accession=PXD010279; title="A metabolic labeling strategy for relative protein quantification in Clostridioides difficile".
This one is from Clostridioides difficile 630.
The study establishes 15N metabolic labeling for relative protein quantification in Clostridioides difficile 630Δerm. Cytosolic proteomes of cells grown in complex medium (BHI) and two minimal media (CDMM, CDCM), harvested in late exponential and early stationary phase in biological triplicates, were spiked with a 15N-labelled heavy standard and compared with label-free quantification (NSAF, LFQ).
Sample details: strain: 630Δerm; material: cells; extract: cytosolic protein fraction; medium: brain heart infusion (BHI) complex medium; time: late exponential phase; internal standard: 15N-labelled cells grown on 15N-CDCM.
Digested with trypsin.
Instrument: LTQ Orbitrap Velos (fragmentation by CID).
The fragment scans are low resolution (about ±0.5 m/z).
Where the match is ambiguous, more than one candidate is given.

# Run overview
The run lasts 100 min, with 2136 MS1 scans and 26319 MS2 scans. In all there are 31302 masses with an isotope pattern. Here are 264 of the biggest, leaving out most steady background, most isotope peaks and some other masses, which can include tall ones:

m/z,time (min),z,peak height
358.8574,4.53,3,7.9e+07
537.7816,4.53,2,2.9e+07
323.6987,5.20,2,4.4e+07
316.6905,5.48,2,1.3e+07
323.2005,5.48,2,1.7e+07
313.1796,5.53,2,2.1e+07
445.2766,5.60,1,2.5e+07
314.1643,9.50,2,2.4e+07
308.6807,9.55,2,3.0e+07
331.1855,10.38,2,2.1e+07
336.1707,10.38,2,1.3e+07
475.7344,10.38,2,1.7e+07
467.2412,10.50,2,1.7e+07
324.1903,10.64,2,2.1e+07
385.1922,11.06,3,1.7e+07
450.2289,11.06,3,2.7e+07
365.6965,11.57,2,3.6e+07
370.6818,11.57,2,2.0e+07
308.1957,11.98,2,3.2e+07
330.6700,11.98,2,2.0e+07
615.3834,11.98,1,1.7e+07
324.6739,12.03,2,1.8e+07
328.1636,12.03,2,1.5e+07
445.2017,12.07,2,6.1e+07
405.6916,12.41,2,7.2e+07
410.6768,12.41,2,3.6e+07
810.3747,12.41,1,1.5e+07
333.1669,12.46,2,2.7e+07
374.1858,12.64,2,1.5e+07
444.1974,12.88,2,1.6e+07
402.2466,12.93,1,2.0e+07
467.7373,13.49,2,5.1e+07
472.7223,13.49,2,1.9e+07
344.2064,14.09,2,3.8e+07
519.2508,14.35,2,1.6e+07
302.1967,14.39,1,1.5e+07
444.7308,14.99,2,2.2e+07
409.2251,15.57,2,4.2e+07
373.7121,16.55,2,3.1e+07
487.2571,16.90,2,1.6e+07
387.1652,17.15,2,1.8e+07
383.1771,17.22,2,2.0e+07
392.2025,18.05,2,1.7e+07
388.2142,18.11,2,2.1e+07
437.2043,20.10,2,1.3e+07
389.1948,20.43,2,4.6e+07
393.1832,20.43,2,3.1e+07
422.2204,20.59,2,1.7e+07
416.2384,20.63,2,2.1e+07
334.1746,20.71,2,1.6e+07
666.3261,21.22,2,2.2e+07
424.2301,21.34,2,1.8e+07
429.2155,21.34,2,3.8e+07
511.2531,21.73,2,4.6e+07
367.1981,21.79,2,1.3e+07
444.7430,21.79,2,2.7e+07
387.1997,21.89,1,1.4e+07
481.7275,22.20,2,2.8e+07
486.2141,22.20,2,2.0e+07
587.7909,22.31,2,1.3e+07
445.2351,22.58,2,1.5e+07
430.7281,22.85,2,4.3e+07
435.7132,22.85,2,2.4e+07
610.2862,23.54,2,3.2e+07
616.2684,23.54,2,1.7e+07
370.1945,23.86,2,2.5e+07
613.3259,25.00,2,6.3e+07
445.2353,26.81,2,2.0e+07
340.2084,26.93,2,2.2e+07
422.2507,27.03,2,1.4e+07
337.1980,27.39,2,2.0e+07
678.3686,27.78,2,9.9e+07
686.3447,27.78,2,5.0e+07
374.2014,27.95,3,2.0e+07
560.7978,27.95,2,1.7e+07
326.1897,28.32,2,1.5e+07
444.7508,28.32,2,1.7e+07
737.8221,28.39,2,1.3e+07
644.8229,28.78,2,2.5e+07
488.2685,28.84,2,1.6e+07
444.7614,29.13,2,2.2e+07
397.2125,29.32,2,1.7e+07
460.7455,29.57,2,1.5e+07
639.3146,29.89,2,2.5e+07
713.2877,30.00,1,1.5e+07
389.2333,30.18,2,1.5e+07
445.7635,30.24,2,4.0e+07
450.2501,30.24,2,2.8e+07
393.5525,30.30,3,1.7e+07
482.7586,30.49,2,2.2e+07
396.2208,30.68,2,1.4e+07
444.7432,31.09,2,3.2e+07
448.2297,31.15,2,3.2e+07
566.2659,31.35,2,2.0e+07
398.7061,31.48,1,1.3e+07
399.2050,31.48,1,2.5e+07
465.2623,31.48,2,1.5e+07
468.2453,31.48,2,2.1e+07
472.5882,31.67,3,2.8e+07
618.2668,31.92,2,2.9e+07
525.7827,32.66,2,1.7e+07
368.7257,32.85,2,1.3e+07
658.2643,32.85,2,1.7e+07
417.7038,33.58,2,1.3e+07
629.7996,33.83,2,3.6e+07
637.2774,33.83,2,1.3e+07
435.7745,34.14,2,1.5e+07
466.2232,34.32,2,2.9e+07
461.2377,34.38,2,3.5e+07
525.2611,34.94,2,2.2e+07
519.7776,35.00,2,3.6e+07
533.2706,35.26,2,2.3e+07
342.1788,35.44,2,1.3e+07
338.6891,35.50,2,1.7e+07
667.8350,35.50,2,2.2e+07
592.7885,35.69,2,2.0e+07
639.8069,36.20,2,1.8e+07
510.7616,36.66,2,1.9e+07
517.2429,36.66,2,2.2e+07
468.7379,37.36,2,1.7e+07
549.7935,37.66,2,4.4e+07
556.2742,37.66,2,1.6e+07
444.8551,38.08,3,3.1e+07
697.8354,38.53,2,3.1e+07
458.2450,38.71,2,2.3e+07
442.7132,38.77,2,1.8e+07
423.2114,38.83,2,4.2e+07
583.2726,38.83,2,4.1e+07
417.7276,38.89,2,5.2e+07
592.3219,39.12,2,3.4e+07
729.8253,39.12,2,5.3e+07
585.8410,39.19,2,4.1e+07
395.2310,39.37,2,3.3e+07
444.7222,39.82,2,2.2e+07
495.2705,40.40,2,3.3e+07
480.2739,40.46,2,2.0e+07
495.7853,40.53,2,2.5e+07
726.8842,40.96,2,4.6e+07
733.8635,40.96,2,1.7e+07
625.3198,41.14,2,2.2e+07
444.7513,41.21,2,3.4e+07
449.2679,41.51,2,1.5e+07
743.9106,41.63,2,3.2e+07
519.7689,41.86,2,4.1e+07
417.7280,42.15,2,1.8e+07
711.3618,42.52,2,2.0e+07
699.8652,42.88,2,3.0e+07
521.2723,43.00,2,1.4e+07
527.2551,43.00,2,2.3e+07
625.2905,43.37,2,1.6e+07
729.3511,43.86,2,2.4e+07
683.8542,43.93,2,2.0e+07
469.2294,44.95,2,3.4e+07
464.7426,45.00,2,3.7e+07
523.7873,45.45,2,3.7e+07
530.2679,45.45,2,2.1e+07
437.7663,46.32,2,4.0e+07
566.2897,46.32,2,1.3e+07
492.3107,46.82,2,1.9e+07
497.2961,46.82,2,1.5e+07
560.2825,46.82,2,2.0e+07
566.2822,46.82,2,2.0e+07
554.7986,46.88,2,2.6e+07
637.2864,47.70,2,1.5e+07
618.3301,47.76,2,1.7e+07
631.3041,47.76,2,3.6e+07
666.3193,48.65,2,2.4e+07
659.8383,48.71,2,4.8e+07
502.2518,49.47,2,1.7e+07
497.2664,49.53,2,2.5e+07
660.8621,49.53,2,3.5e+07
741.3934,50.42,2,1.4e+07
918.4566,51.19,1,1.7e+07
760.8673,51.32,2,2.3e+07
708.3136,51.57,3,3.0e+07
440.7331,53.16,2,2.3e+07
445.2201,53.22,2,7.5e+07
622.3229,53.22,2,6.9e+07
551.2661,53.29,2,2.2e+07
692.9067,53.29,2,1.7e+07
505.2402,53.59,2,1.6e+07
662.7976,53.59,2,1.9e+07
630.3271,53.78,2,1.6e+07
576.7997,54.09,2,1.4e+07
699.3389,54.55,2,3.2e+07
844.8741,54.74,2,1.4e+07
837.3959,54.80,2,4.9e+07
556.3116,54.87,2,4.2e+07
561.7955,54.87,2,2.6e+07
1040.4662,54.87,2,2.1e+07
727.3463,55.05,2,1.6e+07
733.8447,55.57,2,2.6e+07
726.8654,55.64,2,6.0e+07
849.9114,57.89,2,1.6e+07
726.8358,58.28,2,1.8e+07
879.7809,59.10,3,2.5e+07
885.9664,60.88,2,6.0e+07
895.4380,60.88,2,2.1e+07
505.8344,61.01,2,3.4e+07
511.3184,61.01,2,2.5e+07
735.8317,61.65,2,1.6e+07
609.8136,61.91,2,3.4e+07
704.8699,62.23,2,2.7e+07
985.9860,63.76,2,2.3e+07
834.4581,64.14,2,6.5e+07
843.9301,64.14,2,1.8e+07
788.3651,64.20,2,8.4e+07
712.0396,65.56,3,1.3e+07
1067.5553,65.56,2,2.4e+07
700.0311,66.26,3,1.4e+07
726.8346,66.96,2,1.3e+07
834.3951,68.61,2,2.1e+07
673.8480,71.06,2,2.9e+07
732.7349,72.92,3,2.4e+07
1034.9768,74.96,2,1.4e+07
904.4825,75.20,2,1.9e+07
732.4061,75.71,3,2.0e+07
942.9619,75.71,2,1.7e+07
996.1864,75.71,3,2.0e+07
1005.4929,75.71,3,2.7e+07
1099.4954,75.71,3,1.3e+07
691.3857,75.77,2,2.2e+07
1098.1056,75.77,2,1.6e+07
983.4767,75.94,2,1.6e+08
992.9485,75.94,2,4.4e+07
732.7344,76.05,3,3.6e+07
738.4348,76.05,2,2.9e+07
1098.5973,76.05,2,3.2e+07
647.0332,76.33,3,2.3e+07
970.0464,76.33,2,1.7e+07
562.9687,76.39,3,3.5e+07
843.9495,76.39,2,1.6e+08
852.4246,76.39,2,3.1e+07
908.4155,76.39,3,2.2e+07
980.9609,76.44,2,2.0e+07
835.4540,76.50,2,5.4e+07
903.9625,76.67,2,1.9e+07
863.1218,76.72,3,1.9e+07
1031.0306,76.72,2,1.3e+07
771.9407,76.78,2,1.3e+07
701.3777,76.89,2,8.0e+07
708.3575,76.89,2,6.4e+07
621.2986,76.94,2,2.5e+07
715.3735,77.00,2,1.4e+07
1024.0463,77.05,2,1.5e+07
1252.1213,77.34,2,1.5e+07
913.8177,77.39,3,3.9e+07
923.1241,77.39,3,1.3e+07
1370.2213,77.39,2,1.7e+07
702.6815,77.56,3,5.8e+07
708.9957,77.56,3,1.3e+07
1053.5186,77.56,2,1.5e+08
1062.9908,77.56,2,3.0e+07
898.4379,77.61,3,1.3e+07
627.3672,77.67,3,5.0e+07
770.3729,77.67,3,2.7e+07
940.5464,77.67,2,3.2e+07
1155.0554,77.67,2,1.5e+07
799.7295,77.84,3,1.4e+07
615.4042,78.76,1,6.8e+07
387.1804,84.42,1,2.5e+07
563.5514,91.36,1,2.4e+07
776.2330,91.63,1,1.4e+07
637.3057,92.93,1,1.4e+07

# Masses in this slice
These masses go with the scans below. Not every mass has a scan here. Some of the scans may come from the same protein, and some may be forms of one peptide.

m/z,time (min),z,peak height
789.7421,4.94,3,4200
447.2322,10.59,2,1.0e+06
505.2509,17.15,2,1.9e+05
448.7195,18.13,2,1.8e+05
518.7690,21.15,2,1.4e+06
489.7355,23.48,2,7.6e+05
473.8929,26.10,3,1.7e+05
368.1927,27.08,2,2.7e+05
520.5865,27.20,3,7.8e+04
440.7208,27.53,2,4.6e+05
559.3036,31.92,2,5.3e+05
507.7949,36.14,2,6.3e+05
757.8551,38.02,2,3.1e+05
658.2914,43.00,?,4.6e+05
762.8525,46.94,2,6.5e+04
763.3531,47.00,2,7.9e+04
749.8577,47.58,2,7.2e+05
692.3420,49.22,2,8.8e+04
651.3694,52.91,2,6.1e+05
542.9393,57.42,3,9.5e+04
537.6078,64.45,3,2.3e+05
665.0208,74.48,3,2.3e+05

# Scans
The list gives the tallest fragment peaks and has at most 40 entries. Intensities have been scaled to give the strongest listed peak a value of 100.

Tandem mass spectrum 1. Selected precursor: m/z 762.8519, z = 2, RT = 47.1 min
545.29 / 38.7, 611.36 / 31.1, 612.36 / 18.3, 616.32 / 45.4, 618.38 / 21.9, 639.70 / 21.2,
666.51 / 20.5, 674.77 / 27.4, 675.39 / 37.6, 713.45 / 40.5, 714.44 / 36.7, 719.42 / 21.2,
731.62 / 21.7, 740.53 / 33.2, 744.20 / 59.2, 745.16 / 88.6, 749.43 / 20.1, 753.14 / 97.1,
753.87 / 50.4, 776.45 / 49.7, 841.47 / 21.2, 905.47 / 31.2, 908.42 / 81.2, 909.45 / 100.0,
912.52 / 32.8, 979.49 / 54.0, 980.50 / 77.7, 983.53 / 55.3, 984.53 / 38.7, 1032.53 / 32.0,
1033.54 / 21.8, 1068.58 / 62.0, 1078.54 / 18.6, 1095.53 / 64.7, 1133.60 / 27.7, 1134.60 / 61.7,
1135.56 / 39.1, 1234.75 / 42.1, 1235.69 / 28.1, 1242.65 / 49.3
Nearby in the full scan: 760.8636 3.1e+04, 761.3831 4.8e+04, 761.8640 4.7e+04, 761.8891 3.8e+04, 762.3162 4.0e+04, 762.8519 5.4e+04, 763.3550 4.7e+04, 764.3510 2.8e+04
Plausible peptides:
#1 GPQFDAFSNGEVEK: probable, 90%
Source protein: Allophanate hydrolase subunit 2 (CD630_13870, Q18BQ7)
Annotated peaks:
- 909.45: y8
- 980.50: y9
- 1095.53: y10
- 753.87: p-H2O²⁺
- 1242.65: y11
- 616.32: b6
- 545.29: b5
- 675.39: y6
- 1078.54: y10-NH3

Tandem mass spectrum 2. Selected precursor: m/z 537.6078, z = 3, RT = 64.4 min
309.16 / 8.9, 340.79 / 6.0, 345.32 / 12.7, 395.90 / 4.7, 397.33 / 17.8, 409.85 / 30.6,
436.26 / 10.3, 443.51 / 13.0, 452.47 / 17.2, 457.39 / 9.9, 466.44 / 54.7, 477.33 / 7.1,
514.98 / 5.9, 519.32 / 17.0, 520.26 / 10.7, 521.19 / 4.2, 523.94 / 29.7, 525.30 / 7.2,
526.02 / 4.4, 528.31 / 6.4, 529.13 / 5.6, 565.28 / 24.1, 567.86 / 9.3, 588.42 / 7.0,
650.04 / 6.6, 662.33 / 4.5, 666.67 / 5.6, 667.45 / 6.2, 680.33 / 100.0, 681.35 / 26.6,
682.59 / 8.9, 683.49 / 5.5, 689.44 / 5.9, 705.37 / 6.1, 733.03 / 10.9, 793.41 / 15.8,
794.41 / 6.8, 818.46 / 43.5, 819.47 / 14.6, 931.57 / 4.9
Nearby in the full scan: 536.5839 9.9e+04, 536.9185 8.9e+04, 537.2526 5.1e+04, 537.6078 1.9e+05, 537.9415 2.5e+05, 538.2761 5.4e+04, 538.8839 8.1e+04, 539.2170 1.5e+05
Plausible peptides:
#1 LLHIPDELDESAMK: confident, 99%
Source protein: Transcriptional regulator, SorC family (cggR, Q181U1)
Annotated peaks:
- 680.33: y6
- 466.44: b8²⁺
- 818.46: b7
- 409.85: b7²⁺
- 523.94: b9²⁺
- 681.35: y6 M+1
- 565.28: y5
- 397.33: y7²⁺
- 519.32: y9²⁺
- 793.41: y7
- 819.47: b7 M+1
- 345.32: b6²⁺
- 733.03: b13²⁺
- 436.26: y4
- 457.39: b8-H2O²⁺
- 567.86: y10²⁺
- 477.33: b4
- 588.42: b10²⁺
- 794.41: y7 M+1
- 667.45: b12²⁺
- 340.79: y6²⁺
- 689.44: b6
- 514.98: b9-H2O²⁺
- 931.57: b8
- 662.33: y6-H2O

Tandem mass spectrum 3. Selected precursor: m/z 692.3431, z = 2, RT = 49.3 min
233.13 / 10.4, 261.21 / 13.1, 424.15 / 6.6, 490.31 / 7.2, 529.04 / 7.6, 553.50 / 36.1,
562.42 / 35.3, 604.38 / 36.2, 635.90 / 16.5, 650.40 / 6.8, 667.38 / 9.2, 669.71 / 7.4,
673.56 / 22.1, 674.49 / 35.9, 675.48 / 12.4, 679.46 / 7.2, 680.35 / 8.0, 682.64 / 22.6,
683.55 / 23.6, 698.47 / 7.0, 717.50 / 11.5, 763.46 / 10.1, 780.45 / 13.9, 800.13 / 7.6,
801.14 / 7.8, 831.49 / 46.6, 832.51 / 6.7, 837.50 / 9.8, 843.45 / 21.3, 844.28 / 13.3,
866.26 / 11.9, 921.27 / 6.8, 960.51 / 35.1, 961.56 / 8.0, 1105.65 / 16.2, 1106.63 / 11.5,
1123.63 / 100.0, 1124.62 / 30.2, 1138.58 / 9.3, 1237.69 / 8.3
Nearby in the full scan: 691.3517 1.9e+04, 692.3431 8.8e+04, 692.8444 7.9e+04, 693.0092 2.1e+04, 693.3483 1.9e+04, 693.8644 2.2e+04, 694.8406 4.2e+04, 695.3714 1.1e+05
Plausible peptides:
#1 IFYENINEDVK: confident, 99%
Source protein: DNA helicase, UvrD/REP type (CD630_13300, Q18BJ7)
Annotated peaks:
- 1123.63: y9
- 831.49: y7
- 604.38: y5
- 553.50: b4 or y9-H2O²⁺
- 562.42: y9²⁺
- 960.51: y8
- 1124.62: y9 M+1
- 683.55: p-H2O²⁺
- 635.90: y10²⁺
- 1105.65: y9-H2O
- 780.45: b6
- 261.21: b2
- 1106.63: y9-H2O M+1
- 717.50: y6
- 233.13: a2
- 763.46: b6-NH3
- 1138.58: b9
- 667.38: b5
- 1237.69: b10
- 961.56: y8 M+1
- 490.31: y4
- 650.40: b5-NH3
- 832.51: y7 M+1
- 424.15: b3

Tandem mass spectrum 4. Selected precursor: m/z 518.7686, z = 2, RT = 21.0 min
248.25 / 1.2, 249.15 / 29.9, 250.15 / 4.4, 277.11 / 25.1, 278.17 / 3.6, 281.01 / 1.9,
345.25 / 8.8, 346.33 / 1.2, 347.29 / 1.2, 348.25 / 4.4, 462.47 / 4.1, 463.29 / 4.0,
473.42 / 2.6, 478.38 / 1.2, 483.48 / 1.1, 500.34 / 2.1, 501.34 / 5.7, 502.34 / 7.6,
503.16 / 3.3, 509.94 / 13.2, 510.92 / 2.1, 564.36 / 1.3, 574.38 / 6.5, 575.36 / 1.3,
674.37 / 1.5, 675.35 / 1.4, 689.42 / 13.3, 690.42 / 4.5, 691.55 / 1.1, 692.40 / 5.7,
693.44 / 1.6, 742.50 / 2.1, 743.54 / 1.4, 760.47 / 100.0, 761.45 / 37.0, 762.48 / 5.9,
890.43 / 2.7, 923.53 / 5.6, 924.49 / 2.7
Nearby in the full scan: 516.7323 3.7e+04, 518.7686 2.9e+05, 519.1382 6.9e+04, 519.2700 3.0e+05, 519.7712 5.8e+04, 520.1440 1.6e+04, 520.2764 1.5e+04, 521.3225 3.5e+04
Plausible peptides:
#1 LYADTQPTK: confident, 99%
Source protein: Histidine--tRNA ligase (hisS, Q183H5)
Annotated peaks:
- 760.47: y7
- 761.45: y7 M+1
- 249.15: a2
- 277.11: b2
- 689.42: y6
- 509.94: p-H2O²⁺
- 345.25: y3
- 574.38: y5
- 692.40: b6
- 923.53: y8
- 690.42: y6 M+1
- 348.25: b3
- 462.47: y8²⁺
- 463.29: b4
- 924.49: y8 M+1
- 890.43: b8
- 473.42: y4
- 742.50: y7-H2O
- 693.44: b6 M+1
- 674.37: b6-H2O
- 575.36: y5 M+1
- 564.36: b5
- 248.25: y2

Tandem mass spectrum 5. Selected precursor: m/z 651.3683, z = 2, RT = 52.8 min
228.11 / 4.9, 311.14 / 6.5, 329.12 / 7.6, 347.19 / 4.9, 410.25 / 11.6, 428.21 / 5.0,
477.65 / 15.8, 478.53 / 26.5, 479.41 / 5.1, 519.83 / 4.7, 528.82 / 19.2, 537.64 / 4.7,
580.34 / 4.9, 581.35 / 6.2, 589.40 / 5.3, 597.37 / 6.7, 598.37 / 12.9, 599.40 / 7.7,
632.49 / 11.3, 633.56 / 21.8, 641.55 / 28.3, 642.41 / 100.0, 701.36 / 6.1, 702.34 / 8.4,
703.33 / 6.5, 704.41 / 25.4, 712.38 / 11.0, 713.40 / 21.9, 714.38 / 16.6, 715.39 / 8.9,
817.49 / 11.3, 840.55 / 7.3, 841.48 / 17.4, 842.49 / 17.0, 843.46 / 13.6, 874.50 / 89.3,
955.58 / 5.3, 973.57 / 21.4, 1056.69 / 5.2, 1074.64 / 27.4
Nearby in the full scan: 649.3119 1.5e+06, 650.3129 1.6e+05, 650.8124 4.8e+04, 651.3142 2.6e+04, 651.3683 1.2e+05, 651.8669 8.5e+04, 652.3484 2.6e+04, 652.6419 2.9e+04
Plausible peptides:
#1 LNTVGIDLETVK: confident, 99%
Source protein: Transcriptional regulator, SorC family (cggR, Q181U1)
Annotated peaks:
- 642.41: p-H2O²⁺
- 874.50: y8
- 1074.64: y10
- 478.53: y9-H2O²⁺
- 704.41: y6
- 713.40: b7
- 973.57: y9
- 528.82: y10-H2O²⁺
- 598.37: b6
- 410.25: b4-H2O
- 817.49: y7
- 329.12: b3
- 311.14: b3-H2O
- 581.35: b6-NH3
- 589.40: y5
- 428.21: b4
- 228.11: b2
- 580.34: b6-H2O
- 347.19: y3

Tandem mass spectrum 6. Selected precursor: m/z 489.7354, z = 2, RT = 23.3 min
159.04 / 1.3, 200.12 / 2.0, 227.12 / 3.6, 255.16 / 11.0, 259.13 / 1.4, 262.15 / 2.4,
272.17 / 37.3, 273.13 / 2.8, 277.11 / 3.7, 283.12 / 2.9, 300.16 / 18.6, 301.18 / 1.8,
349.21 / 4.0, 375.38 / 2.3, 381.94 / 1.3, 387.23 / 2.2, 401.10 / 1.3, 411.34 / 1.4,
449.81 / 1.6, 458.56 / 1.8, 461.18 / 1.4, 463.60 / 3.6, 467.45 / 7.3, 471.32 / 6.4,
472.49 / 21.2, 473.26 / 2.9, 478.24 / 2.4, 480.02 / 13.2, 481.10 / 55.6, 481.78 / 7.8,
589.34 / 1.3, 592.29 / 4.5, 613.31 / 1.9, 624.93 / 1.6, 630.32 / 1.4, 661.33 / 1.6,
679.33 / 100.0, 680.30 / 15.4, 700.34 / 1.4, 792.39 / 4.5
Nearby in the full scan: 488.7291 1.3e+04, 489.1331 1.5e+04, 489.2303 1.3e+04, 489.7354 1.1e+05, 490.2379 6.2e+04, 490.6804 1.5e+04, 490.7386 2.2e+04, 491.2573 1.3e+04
Plausible peptides:
#1 WISNESSR: confident, 99%
Source protein: Riboflavin biosynthesis protein RibD (ribD, Q186Q7)
Annotated peaks:
- 679.33: y6
- 481.10: p-H2O²⁺
- 272.17: a2
- 300.16: b2
- 680.30: y6 M+1
- 592.29: y5
- 792.39: y7
- 349.21: y3
- 283.12: b2-NH3
- 262.15: y2
- 478.24: y4
- 387.23: b3
- 630.32: b5

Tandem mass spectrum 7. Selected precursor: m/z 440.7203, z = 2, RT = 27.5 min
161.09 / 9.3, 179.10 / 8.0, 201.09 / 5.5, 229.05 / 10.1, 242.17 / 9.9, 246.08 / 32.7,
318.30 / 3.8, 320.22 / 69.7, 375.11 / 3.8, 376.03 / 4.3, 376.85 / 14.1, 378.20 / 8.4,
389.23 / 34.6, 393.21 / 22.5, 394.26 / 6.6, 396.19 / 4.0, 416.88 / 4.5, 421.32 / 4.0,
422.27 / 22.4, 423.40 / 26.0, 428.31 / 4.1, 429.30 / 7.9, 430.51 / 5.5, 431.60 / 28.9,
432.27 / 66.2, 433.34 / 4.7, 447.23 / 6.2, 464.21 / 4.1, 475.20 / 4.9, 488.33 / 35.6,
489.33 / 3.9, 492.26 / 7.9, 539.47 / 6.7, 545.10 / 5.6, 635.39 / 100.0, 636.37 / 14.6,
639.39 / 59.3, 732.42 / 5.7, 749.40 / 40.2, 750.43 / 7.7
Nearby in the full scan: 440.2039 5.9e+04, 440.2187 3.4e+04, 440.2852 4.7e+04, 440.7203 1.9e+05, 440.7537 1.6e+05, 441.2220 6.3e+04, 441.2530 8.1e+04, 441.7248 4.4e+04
Plausible peptides:
#1 MNFVNQK: confident, 99%
Source protein: Riboflavin biosynthesis protein RibD (ribD, Q186Q7)
Annotated peaks:
- 635.39: y5
- 749.40: y6
- 488.33: y4
- 389.23: y3
- 246.08: b2
- 431.60: p-H2O²⁺
- 393.21: b3
- 636.37: y5 M+1
- 229.05: b2-NH3
- 492.26: b4
- 750.43: y6 M+1
- 394.26: b3 M+1
- 732.42: y6-NH3
- 475.20: b4-NH3
- 376.03: b3-NH3
- 464.21: a4
- 489.33: y4 M+1
- 318.30: y5²⁺

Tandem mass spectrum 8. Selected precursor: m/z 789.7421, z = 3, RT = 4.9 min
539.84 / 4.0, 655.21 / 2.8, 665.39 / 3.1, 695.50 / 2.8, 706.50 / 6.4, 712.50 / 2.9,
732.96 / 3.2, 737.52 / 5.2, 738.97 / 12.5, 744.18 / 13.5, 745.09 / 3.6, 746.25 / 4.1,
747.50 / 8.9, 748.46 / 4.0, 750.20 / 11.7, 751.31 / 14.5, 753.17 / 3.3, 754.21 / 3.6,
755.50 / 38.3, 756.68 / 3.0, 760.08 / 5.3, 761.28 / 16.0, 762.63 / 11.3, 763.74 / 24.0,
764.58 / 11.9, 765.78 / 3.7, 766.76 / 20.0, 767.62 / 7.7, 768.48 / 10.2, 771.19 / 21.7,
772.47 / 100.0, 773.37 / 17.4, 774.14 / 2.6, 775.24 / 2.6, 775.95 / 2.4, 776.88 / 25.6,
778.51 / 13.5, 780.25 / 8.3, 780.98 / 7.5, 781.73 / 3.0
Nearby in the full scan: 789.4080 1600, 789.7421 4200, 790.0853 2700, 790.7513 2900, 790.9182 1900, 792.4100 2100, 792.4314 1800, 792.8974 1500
Plausible peptides: none found

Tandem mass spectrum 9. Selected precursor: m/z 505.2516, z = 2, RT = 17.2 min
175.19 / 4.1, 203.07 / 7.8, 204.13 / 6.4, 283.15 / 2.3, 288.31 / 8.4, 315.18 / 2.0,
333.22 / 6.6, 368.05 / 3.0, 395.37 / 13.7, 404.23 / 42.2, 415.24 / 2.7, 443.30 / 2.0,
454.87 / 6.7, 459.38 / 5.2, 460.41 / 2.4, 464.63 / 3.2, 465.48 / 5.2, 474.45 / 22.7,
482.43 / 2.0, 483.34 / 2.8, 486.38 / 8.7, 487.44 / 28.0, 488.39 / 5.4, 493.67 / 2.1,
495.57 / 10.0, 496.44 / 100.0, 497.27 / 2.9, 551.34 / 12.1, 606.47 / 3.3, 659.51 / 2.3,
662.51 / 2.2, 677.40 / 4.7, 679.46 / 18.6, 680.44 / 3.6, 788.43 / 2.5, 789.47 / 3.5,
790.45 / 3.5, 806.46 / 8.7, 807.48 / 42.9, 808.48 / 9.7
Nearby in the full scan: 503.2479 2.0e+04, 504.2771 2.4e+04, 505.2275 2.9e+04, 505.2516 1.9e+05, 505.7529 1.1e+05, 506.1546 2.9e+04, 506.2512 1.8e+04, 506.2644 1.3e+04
Plausible peptides:
#1 TTQQFAEGK: confident, 99%
Source protein: UDP-N-acetylmuramoyl-L-alanyl-D-glutamate--2,6-diaminopimelate ligase (murE, Q182Z8)
Annotated peaks:
- 496.44: p-H2O²⁺
- 807.48: y7
- 404.23: y4
- 679.46: y6
- 395.37: y7-H2O²⁺
- 551.34: y5
- 808.48: y7 M+1
- 806.46: b7
- 203.07: b2
- 454.87: y8²⁺
- 333.22: y3
- 459.38: b4
- 677.40: b6
- 175.19: a2
- 680.44: y6 M+1
- 606.47: b5
- 788.43: b7-H2O
- 659.51: b6-H2O
- 315.18: y3-H2O

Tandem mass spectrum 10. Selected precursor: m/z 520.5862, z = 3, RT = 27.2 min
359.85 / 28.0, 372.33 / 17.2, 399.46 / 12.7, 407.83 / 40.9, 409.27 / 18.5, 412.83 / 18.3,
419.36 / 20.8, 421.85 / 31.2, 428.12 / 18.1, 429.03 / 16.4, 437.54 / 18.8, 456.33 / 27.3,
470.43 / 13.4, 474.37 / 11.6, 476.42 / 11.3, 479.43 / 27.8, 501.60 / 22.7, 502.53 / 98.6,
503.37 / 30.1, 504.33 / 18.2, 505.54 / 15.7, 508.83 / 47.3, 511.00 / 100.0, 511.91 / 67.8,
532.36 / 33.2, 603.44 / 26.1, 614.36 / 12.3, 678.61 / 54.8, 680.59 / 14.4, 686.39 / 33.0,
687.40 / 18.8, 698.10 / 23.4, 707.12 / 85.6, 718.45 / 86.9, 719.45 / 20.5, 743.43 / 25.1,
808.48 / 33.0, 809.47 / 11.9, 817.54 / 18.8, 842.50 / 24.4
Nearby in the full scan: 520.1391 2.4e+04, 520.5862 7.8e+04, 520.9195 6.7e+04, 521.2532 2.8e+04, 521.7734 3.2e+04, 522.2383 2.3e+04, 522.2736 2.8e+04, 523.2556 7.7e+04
Plausible peptides:
#1 FGSNHAEVN[Deamidated]AINSAK: confident, 99%
Source protein: Riboflavin biosynthesis protein RibD (ribD, Q186Q7)
Annotated peaks:
- 718.45: y7
- 707.12: y14²⁺
- 678.61: y13²⁺
- 532.36: y5
- 421.85: b8²⁺
- 359.85: y7²⁺
- 479.43: b9²⁺
- 603.44: y6
- 743.43: b7
- 842.50: b8
- 419.36: y4
- 719.45: y7 M+1
- 817.54: y8
- 409.27: y8²⁺
- 412.83: b8-H2O²⁺
- 372.33: b7²⁺
- 470.43: b9-H2O²⁺
- 614.36: b6

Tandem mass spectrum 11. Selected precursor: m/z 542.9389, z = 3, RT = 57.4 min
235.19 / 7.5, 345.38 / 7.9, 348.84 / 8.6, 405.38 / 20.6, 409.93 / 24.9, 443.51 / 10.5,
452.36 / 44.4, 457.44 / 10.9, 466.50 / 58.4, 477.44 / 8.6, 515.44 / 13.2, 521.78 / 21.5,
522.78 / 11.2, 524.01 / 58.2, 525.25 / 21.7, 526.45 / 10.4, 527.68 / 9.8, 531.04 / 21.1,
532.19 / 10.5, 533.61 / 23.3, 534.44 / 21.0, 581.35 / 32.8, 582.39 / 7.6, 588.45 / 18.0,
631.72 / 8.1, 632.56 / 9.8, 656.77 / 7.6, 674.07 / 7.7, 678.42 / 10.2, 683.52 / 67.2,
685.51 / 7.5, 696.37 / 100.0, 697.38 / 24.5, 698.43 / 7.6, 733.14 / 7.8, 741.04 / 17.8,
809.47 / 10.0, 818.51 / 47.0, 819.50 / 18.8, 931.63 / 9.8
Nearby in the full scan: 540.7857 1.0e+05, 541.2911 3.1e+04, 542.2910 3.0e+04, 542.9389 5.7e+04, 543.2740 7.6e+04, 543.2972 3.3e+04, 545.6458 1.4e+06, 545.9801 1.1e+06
Compared with scan 2, the neutral mass is about 15.99 Da heavier. The peaks in common include scan 2's b4, b6²⁺, b7, b7²⁺, b8, b8²⁺, b9²⁺ and b10²⁺. Moved by the same mass, divided by the ion's charge: that scan's b13²⁺ to 741.04, y4 to 452.36, y5 to 581.35, y6 to 696.37, y6²⁺ to 348.84.
Plausible peptides:
#1 LLHIPDELDESAM[Oxidation]K: confident, 99%
Source protein: Transcriptional regulator, SorC family (cggR, Q181U1)
Annotated peaks:
- 696.37: y6
- 466.50: b8²⁺
- 524.01: b9²⁺
- 818.51: b7
- 452.36: y4
- 581.35: y5
- 409.93: b7²⁺
- 697.38: y6 M+1
- 405.38: y7²⁺
- 819.50: b7 M+1
- 588.45: b10²⁺
- 741.04: b13²⁺
- 457.44: b8-H2O²⁺
- 678.42: y6-H2O
- 809.47: y7
- 632.56: y11²⁺
- 931.63: b8
- 348.84: y6²⁺
- 477.44: b4
- 345.38: b6²⁺
- 582.39: y5 M+1

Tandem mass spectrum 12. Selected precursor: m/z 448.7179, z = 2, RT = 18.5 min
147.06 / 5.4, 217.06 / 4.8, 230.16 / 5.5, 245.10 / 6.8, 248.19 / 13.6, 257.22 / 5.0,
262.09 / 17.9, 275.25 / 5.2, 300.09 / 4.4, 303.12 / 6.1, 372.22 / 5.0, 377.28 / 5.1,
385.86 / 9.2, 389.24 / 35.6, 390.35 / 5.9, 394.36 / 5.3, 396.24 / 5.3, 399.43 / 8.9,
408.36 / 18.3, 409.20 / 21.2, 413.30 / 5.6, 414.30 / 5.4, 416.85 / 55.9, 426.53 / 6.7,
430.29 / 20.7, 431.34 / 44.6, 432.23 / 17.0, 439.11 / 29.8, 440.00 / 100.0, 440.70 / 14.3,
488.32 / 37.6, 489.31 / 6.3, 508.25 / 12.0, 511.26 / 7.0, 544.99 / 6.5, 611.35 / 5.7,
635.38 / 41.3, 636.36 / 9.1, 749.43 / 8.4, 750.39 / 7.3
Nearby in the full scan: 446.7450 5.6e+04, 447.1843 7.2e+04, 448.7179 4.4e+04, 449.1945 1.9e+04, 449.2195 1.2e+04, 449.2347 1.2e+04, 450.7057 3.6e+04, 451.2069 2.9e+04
Against scan 7, this peptide measures about 16.00 Da heavier. Recurring here: that scan's y3, y4, y5 and y6. Shifted by that mass: scan 7's b2 to 262.09, b3 to 409.20, b4 to 508.25.
Plausible peptides:
#1 M[Oxidation]NFVNQK: confident, 99%
Source protein: Riboflavin biosynthesis protein RibD (ribD, Q186Q7)
Annotated peaks:
- 440.00: p-H2O²⁺
- 635.38: y5
- 488.32: y4
- 389.24: y3
- 409.20: b3
- 262.09: b2
- 440.70: p-NH3²⁺
- 508.25: b4
- 636.36: y5 M+1
- 749.43: y6
- 750.39: b6
- 245.10: b2-NH3
- 489.31: y4 M+1
- 390.35: y3 M+1
- 147.06: y1
- 275.25: y2
- 257.22: y2-H2O
- 372.22: y3-NH3

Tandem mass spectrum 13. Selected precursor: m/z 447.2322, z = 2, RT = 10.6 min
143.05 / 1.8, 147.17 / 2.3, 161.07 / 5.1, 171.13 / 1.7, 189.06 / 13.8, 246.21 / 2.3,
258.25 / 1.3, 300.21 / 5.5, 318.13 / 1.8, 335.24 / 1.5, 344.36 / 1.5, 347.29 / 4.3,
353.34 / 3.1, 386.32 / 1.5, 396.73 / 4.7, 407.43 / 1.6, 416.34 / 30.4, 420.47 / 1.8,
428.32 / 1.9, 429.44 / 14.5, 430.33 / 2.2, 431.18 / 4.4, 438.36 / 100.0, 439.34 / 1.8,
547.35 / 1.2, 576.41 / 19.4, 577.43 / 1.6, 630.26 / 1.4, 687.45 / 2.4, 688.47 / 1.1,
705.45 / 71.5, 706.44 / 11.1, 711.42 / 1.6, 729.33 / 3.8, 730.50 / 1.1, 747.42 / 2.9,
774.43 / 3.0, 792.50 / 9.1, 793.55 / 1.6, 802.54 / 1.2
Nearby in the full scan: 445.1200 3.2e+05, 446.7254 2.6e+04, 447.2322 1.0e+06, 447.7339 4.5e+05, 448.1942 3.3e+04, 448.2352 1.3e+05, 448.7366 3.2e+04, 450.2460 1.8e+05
Plausible peptides:
#1 TSEQTTVK: confident, 99%
Source protein: Histidine--tRNA ligase (hisS, Q183H5)
Annotated peaks:
- 438.36: p-H2O²⁺
- 705.45: y6
- 576.41: y5
- 189.06: b2
- 706.44: y6 M+1
- 792.50: y7
- 300.21: b3-H2O
- 161.07: a2
- 396.73: y7²⁺
- 347.29: y3
- 729.33: b7-H2O
- 353.34: y6²⁺
- 774.43: y7-H2O
- 747.42: b7
- 687.45: y6-H2O
- 147.17: y1
- 246.21: y2
- 793.55: y7 M+1
- 577.43: y5 M+1
- 730.50: b7-H2O M+1

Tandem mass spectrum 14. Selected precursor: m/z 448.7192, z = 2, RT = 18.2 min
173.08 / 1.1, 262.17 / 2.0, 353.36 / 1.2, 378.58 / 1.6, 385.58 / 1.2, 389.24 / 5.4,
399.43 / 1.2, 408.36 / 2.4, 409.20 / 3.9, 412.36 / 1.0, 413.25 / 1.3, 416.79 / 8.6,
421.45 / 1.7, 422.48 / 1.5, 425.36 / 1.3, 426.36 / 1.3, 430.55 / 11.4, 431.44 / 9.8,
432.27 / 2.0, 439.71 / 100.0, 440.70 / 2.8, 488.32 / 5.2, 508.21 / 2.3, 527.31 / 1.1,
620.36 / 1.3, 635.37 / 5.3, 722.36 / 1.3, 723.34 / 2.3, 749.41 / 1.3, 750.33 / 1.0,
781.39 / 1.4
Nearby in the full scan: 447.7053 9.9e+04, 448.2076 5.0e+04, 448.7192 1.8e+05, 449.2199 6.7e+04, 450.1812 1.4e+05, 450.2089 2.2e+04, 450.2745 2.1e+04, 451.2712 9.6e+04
Same precursor as scan 12 and at about the same time. Shared peaks include that scan's b3, b4, y3, y4 and y5.
Plausible peptides:
#1 M[Oxidation]NFVNQK: confident, 99%
Source protein: Riboflavin biosynthesis protein RibD (ribD, Q186Q7)
Annotated peaks:
- 439.71: p-H2O²⁺
- 389.24: y3
- 635.37: y5
- 488.32: y4
- 409.20: b3
- 508.21: b4

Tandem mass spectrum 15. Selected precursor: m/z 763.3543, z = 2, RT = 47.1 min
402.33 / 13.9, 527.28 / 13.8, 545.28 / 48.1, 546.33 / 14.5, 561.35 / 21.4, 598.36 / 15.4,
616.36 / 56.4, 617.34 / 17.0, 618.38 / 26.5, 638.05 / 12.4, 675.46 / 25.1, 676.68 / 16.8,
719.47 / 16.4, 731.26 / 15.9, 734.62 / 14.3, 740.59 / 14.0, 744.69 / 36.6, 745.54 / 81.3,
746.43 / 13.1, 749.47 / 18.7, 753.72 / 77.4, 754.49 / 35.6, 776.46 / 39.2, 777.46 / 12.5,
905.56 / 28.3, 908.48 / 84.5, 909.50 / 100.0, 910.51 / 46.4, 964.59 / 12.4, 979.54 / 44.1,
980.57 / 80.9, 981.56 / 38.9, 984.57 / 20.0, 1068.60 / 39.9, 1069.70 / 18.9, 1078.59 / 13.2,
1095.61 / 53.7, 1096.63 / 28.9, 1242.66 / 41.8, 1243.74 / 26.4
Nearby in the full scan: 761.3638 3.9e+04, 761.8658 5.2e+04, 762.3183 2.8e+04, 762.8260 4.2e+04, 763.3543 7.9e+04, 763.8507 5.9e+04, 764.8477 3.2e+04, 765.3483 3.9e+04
Plausible peptides:
#1 GPQFDAFSNGEVEK picked at isotope +1: confident, 99%
Source protein: Allophanate hydrolase subunit 2 (CD630_13870, Q18BQ7)
Annotated peaks:
- 909.50: y8
- 980.57: y9
- 753.72: p-H2O²⁺
- 616.36: b6
- 1095.61: y10
- 545.28: b5
- 910.51: y8 M+1
- 1242.66: y11
- 981.56: y9 M+1
- 1096.63: y10 M+1
- 1243.74: y11 M+1
- 675.46: y6
- 561.35: y5
- 617.34: b6 M+1
- 598.36: b6-H2O
- 546.33: b5 M+1
- 734.62: y13²⁺
- 402.33: a4
- 527.28: b5-H2O
- 1078.59: y10-NH3
- 964.59: b9

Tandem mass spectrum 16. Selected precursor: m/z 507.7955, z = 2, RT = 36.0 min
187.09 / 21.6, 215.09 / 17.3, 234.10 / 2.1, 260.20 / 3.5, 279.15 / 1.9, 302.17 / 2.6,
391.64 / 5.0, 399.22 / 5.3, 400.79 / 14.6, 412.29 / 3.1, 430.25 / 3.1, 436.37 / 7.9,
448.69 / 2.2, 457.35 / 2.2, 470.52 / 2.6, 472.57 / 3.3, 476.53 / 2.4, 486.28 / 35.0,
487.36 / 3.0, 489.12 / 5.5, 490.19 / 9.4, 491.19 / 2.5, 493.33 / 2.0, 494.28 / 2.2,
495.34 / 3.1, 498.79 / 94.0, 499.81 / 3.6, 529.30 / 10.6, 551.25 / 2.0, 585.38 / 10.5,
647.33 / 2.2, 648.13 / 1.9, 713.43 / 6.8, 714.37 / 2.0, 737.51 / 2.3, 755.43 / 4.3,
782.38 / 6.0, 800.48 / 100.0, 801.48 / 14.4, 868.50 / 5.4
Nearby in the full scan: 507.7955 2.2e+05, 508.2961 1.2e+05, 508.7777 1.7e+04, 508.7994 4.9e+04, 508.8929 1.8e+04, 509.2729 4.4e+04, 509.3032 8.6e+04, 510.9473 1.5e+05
Plausible peptides:
#1 TLSQVPEIK: confident, 99%
Source protein: Transcriptional regulator, SorC family (cggR, Q181U1)
Annotated peaks:
- 800.48: y7
- 498.79: p-H2O²⁺
- 486.28: y4
- 187.09: a2
- 215.09: b2
- 400.79: y7²⁺
- 801.48: y7 M+1
- 529.30: b5
- 585.38: y5
- 713.43: y6
- 782.38: y7-H2O
- 868.50: b8
- 755.43: b7
- 260.20: y2
- 430.25: b4
- 412.29: b4-H2O
- 487.36: y4 M+1
- 302.17: b3
- 737.51: b7-H2O
- 457.35: y8²⁺
- 714.37: y6 M+1

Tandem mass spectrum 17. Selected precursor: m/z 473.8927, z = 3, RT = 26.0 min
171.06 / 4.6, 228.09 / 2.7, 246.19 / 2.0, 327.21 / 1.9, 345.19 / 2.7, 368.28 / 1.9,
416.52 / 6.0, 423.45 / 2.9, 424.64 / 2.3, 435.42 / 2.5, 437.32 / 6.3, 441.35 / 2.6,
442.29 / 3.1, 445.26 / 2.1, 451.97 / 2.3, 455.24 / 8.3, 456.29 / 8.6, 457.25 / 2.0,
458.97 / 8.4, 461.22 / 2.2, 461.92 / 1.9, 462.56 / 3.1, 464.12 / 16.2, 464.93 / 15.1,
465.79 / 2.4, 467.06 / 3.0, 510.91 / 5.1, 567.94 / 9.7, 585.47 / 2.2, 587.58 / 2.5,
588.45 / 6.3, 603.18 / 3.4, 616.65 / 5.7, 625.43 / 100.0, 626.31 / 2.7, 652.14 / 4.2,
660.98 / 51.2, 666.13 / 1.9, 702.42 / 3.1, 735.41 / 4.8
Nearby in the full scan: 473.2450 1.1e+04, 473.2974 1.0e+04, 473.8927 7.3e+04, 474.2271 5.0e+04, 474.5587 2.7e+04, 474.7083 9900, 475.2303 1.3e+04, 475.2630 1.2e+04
Plausible peptides:
#1 VADNFYNHPSQK: confident, 99%
Source protein: UDP-N-acetylmuramoyl-L-alanyl-D-glutamate--2,6-diaminopimelate ligase (murE, Q182Z8)
Annotated peaks:
- 625.43: y10²⁺
- 660.98: y11²⁺
- 567.94: y9²⁺
- 458.97: y4
- 437.32: y7²⁺
- 510.91: y8²⁺
- 171.06: b2
- 345.19: y3-NH3

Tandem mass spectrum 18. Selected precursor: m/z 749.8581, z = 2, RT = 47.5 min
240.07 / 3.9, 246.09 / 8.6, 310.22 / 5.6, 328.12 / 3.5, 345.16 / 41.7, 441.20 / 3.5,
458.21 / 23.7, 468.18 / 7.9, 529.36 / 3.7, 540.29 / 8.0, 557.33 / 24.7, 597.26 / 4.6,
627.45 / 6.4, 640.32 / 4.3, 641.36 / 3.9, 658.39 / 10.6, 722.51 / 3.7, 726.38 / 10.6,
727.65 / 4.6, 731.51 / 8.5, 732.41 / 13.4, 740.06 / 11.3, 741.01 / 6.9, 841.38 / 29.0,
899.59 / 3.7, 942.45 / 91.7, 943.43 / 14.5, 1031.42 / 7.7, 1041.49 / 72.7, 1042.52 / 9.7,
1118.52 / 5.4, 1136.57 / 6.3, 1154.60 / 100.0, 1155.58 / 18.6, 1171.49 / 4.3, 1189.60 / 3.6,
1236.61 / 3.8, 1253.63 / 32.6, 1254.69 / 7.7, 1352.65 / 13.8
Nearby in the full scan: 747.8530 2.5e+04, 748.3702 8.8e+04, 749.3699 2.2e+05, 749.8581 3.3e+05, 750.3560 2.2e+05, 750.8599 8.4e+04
Plausible peptides:
#1 NMVLVTDEESAYK: confident, 99%
Source protein: Transcriptional regulator, SorC family (cggR, Q181U1)
Annotated peaks:
- 1154.60: y10
- 942.45: y8
- 1041.49: y9
- 345.16: b3
- 1253.63: y11
- 841.38: y7
- 557.33: b5
- 458.21: b4
- 1155.58: y10 M+1
- 943.43: y8 M+1
- 1352.65: b12
- 658.39: b6
- 726.38: y6
- 1042.52: y9 M+1
- 246.09: b2
- 540.29: b5-NH3
- 468.18: y4
- 1031.42: b9
- 1254.69: y11 M+1
- 627.45: y11²⁺
- 1136.57: y10-H2O
- 310.22: y2
- 1118.52: b10
- 597.26: y5
- 640.32: b6-H2O
- 1171.49: b11-H2O
- 1236.61: y11-NH3
- 529.36: a5
- 1189.60: b11
- 328.12: b3-NH3
- 441.20: b4-NH3

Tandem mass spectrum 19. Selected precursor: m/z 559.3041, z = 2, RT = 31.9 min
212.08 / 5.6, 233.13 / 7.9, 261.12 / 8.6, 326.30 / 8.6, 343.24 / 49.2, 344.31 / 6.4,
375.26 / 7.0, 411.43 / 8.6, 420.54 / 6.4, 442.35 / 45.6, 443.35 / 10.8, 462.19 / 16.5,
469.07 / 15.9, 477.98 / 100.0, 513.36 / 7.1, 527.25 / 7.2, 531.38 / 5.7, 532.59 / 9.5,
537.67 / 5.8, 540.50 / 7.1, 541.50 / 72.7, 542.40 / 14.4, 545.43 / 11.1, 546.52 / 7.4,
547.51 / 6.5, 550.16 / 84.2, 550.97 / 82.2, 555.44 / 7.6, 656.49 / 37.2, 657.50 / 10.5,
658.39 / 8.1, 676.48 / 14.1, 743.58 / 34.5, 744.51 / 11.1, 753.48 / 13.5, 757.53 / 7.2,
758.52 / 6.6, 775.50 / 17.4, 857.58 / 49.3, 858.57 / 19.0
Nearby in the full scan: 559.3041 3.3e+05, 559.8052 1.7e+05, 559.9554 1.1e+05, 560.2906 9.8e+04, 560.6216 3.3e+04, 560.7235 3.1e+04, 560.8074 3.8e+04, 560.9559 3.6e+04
Plausible peptides:
#1 YPNSTIVPAR: confident, 99%
Source protein: Transcriptional regulator, SorC family (cggR, Q181U1)
Annotated peaks:
- 477.98: y9²⁺
- 550.16: p-H2O²⁺
- 857.58: y8
- 343.24: y3
- 442.35: y4
- 656.49: y6
- 743.58: y7
- 858.57: y8 M+1
- 775.50: b7
- 462.19: b4
- 469.07: y9-H2O²⁺
- 676.48: b6
- 744.51: y7 M+1
- 443.35: y4 M+1
- 657.50: y6 M+1
- 326.30: y3-NH3
- 261.12: b2
- 233.13: a2
- 555.44: y5
- 757.53: b7-H2O
- 375.26: b3

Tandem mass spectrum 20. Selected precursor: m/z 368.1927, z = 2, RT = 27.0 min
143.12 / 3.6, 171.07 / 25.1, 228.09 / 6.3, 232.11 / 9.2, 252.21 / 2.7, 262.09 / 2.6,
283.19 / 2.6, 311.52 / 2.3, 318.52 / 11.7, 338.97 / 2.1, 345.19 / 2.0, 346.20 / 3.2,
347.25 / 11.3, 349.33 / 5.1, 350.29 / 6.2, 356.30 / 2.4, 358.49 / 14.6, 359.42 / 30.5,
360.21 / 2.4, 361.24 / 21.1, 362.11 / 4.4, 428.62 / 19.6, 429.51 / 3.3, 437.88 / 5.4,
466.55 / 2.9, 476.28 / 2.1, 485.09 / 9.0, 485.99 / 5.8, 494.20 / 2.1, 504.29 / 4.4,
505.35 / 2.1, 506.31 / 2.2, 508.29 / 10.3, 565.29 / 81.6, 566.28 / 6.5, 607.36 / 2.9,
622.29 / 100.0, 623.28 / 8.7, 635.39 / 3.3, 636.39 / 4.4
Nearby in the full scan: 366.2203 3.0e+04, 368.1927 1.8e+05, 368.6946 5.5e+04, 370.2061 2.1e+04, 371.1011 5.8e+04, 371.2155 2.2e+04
Plausible peptides:
#1 IGGFEGR: confident, 99%
Source protein: Allophanate hydrolase subunit 2 (CD630_13870, Q18BQ7)
Annotated peaks:
- 622.29: y6
- 565.29: y5
- 359.42: p-H2O²⁺
- 171.07: b2
- 361.24: y3
- 347.25: a4
- 508.29: y4
- 232.11: y2
- 623.28: y6 M+1
- 566.28: y5 M+1
- 228.09: b3
- 362.11: y3 M+1
- 504.29: b5
- 143.12: a2
- 283.19: y5²⁺
- 476.28: a5

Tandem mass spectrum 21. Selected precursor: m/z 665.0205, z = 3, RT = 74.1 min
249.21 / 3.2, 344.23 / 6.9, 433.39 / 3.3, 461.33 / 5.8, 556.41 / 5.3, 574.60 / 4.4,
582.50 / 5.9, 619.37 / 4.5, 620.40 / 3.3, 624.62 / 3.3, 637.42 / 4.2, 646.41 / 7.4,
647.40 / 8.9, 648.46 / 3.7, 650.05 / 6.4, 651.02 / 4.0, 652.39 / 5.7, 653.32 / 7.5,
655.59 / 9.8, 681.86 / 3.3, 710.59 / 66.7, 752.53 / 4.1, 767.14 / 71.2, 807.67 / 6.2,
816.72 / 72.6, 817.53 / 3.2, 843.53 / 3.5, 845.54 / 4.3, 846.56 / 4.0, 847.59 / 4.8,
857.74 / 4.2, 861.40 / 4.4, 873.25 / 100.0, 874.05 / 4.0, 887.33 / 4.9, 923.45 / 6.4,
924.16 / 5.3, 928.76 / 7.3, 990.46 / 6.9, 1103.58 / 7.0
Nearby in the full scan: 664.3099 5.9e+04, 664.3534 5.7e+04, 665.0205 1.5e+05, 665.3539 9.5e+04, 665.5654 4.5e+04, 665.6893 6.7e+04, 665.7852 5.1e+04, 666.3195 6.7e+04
Plausible peptides:
#1 FTIVIGDDELKNDTATLK: confident, 99%
Source protein: Histidine--tRNA ligase (hisS, Q183H5)
Annotated peaks:
- 873.25: y16²⁺
- 816.72: y15²⁺
- 767.14: y14²⁺
- 710.59: y13²⁺
- 1103.58: b10
- 990.46: b9
- 461.33: b4
- 556.41: b5-H2O
- 861.40: b8
- 843.53: b8-H2O
- 681.86: y12²⁺
- 249.21: b2

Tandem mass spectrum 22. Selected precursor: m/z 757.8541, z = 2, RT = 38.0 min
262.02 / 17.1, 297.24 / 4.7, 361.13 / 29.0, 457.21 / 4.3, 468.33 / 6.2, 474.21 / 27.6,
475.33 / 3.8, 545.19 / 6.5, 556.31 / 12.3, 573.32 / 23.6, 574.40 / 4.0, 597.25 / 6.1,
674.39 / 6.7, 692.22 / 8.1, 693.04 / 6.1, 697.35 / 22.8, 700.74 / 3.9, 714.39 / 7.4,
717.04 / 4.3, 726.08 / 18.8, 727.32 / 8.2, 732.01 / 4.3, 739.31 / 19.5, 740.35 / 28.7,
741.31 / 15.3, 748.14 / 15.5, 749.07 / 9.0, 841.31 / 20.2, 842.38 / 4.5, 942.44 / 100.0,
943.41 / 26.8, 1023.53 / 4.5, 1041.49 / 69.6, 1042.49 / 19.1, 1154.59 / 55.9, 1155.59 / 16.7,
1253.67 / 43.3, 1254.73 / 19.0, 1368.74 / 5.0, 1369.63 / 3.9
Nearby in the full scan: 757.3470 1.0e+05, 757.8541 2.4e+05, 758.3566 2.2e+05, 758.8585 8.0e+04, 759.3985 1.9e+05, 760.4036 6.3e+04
Against scan 18, this peptide measures about 15.99 Da heavier. Shared peaks include that scan's y4, y5, y7, y8, y9, y10 and y11. Moved by the same mass: scan 18's b2 to 262.02, b3 to 361.13, b4 to 474.21, b5 to 573.32, b6 to 674.39.
Plausible peptides:
#1 NM[Oxidation]VLVTDEESAYK: confident, 99%
Source protein: Transcriptional regulator, SorC family (cggR, Q181U1)
Annotated peaks:
- 942.44: y8
- 1041.49: y9
- 1154.59: y10
- 1253.67: y11
- 361.13: b3
- 474.21: b4
- 943.41: y8 M+1
- 573.32: b5
- 841.31: y7
- 1042.49: y9 M+1
- 1254.73: y11 M+1
- 262.02: b2
- 1155.59: y10 M+1
- 556.31: b5-NH3
- 674.39: b6
- 545.19: a5
- 468.33: y4
- 597.25: y5
- 1368.74: b12
- 1023.53: y9-H2O
- 842.38: y7 M+1
- 457.21: b4-NH3
- 574.40: b5 M+1
- 700.74: y12²⁺
- 1369.63: b12 M+1
- 475.33: b4 M+1

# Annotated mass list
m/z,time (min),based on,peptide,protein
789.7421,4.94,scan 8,unknown,-
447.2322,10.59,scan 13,TSEQTTVK,hisS
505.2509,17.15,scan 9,TTQQFAEGK,murE
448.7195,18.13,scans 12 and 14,M[Oxidation]NFVNQK,ribD
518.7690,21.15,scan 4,LYADTQPTK,hisS
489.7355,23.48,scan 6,WISNESSR,ribD
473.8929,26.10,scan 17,VADNFYNHPSQK,murE
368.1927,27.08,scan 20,IGGFEGR,Allophanate hydrolase subunit 2 (Q18BQ7)
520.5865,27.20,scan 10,FGSNHAEVN[Deamidated]AINSAK,ribD
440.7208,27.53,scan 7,MNFVNQK,ribD
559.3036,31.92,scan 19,YPNSTIVPAR,cggR
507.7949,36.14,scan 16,TLSQVPEIK,cggR
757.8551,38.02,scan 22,NM[Oxidation]VLVTDEESAYK,cggR
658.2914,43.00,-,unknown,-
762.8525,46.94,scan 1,GPQFDAFSNGEVEK,Allophanate hydrolase subunit 2 (Q18BQ7)
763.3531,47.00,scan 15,GPQFDAFSNGEVEK picked at isotope +1,Allophanate hydrolase subunit 2 (Q18BQ7)
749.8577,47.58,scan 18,NMVLVTDEESAYK,cggR
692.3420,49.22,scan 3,IFYENINEDVK,"DNA helicase, UvrD/REP type (Q18BJ7)"
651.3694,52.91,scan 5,LNTVGIDLETVK,cggR
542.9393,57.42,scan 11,LLHIPDELDESAM[Oxidation]K,cggR
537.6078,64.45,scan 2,LLHIPDELDESAMK,cggR
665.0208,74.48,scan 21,FTIVIGDDELKNDTATLK,hisS

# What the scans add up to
- Scans 1, 15 and 20: 2 peptides of Allophanate hydrolase subunit 2 (CD630_13870, Q18BQ7). These scans cover residues 137-143 and 185-198 of its 328 residues.
- Scans 2, 5, 11, 16, 18, 19 and 22: 5 peptides of Transcriptional regulator, SorC family (cggR, Q181U1). These scans cover residues 166-175, 203-225, 285-296 and 323-335 of its 340 residues.
- Scans 4, 13 and 21: 3 peptides of Histidine--tRNA ligase (hisS, Q183H5). These scans cover residues 95-103, 380-397 and 401-408 of its 420 residues.
- Scans 6, 7, 10, 12 and 14: 3 peptides of Riboflavin biosynthesis protein RibD (ribD, Q186Q7). These scans cover residues 1-7, 53-67 and 177-184 of its 370 residues.
- Scans 9 and 17: 2 peptides of UDP-N-acetylmuramoyl-L-alanyl-D-glutamate--2,6-diaminopimelate ligase (murE, Q182Z8). These scans cover residues 90-101 and 360-368 of its 484 residues.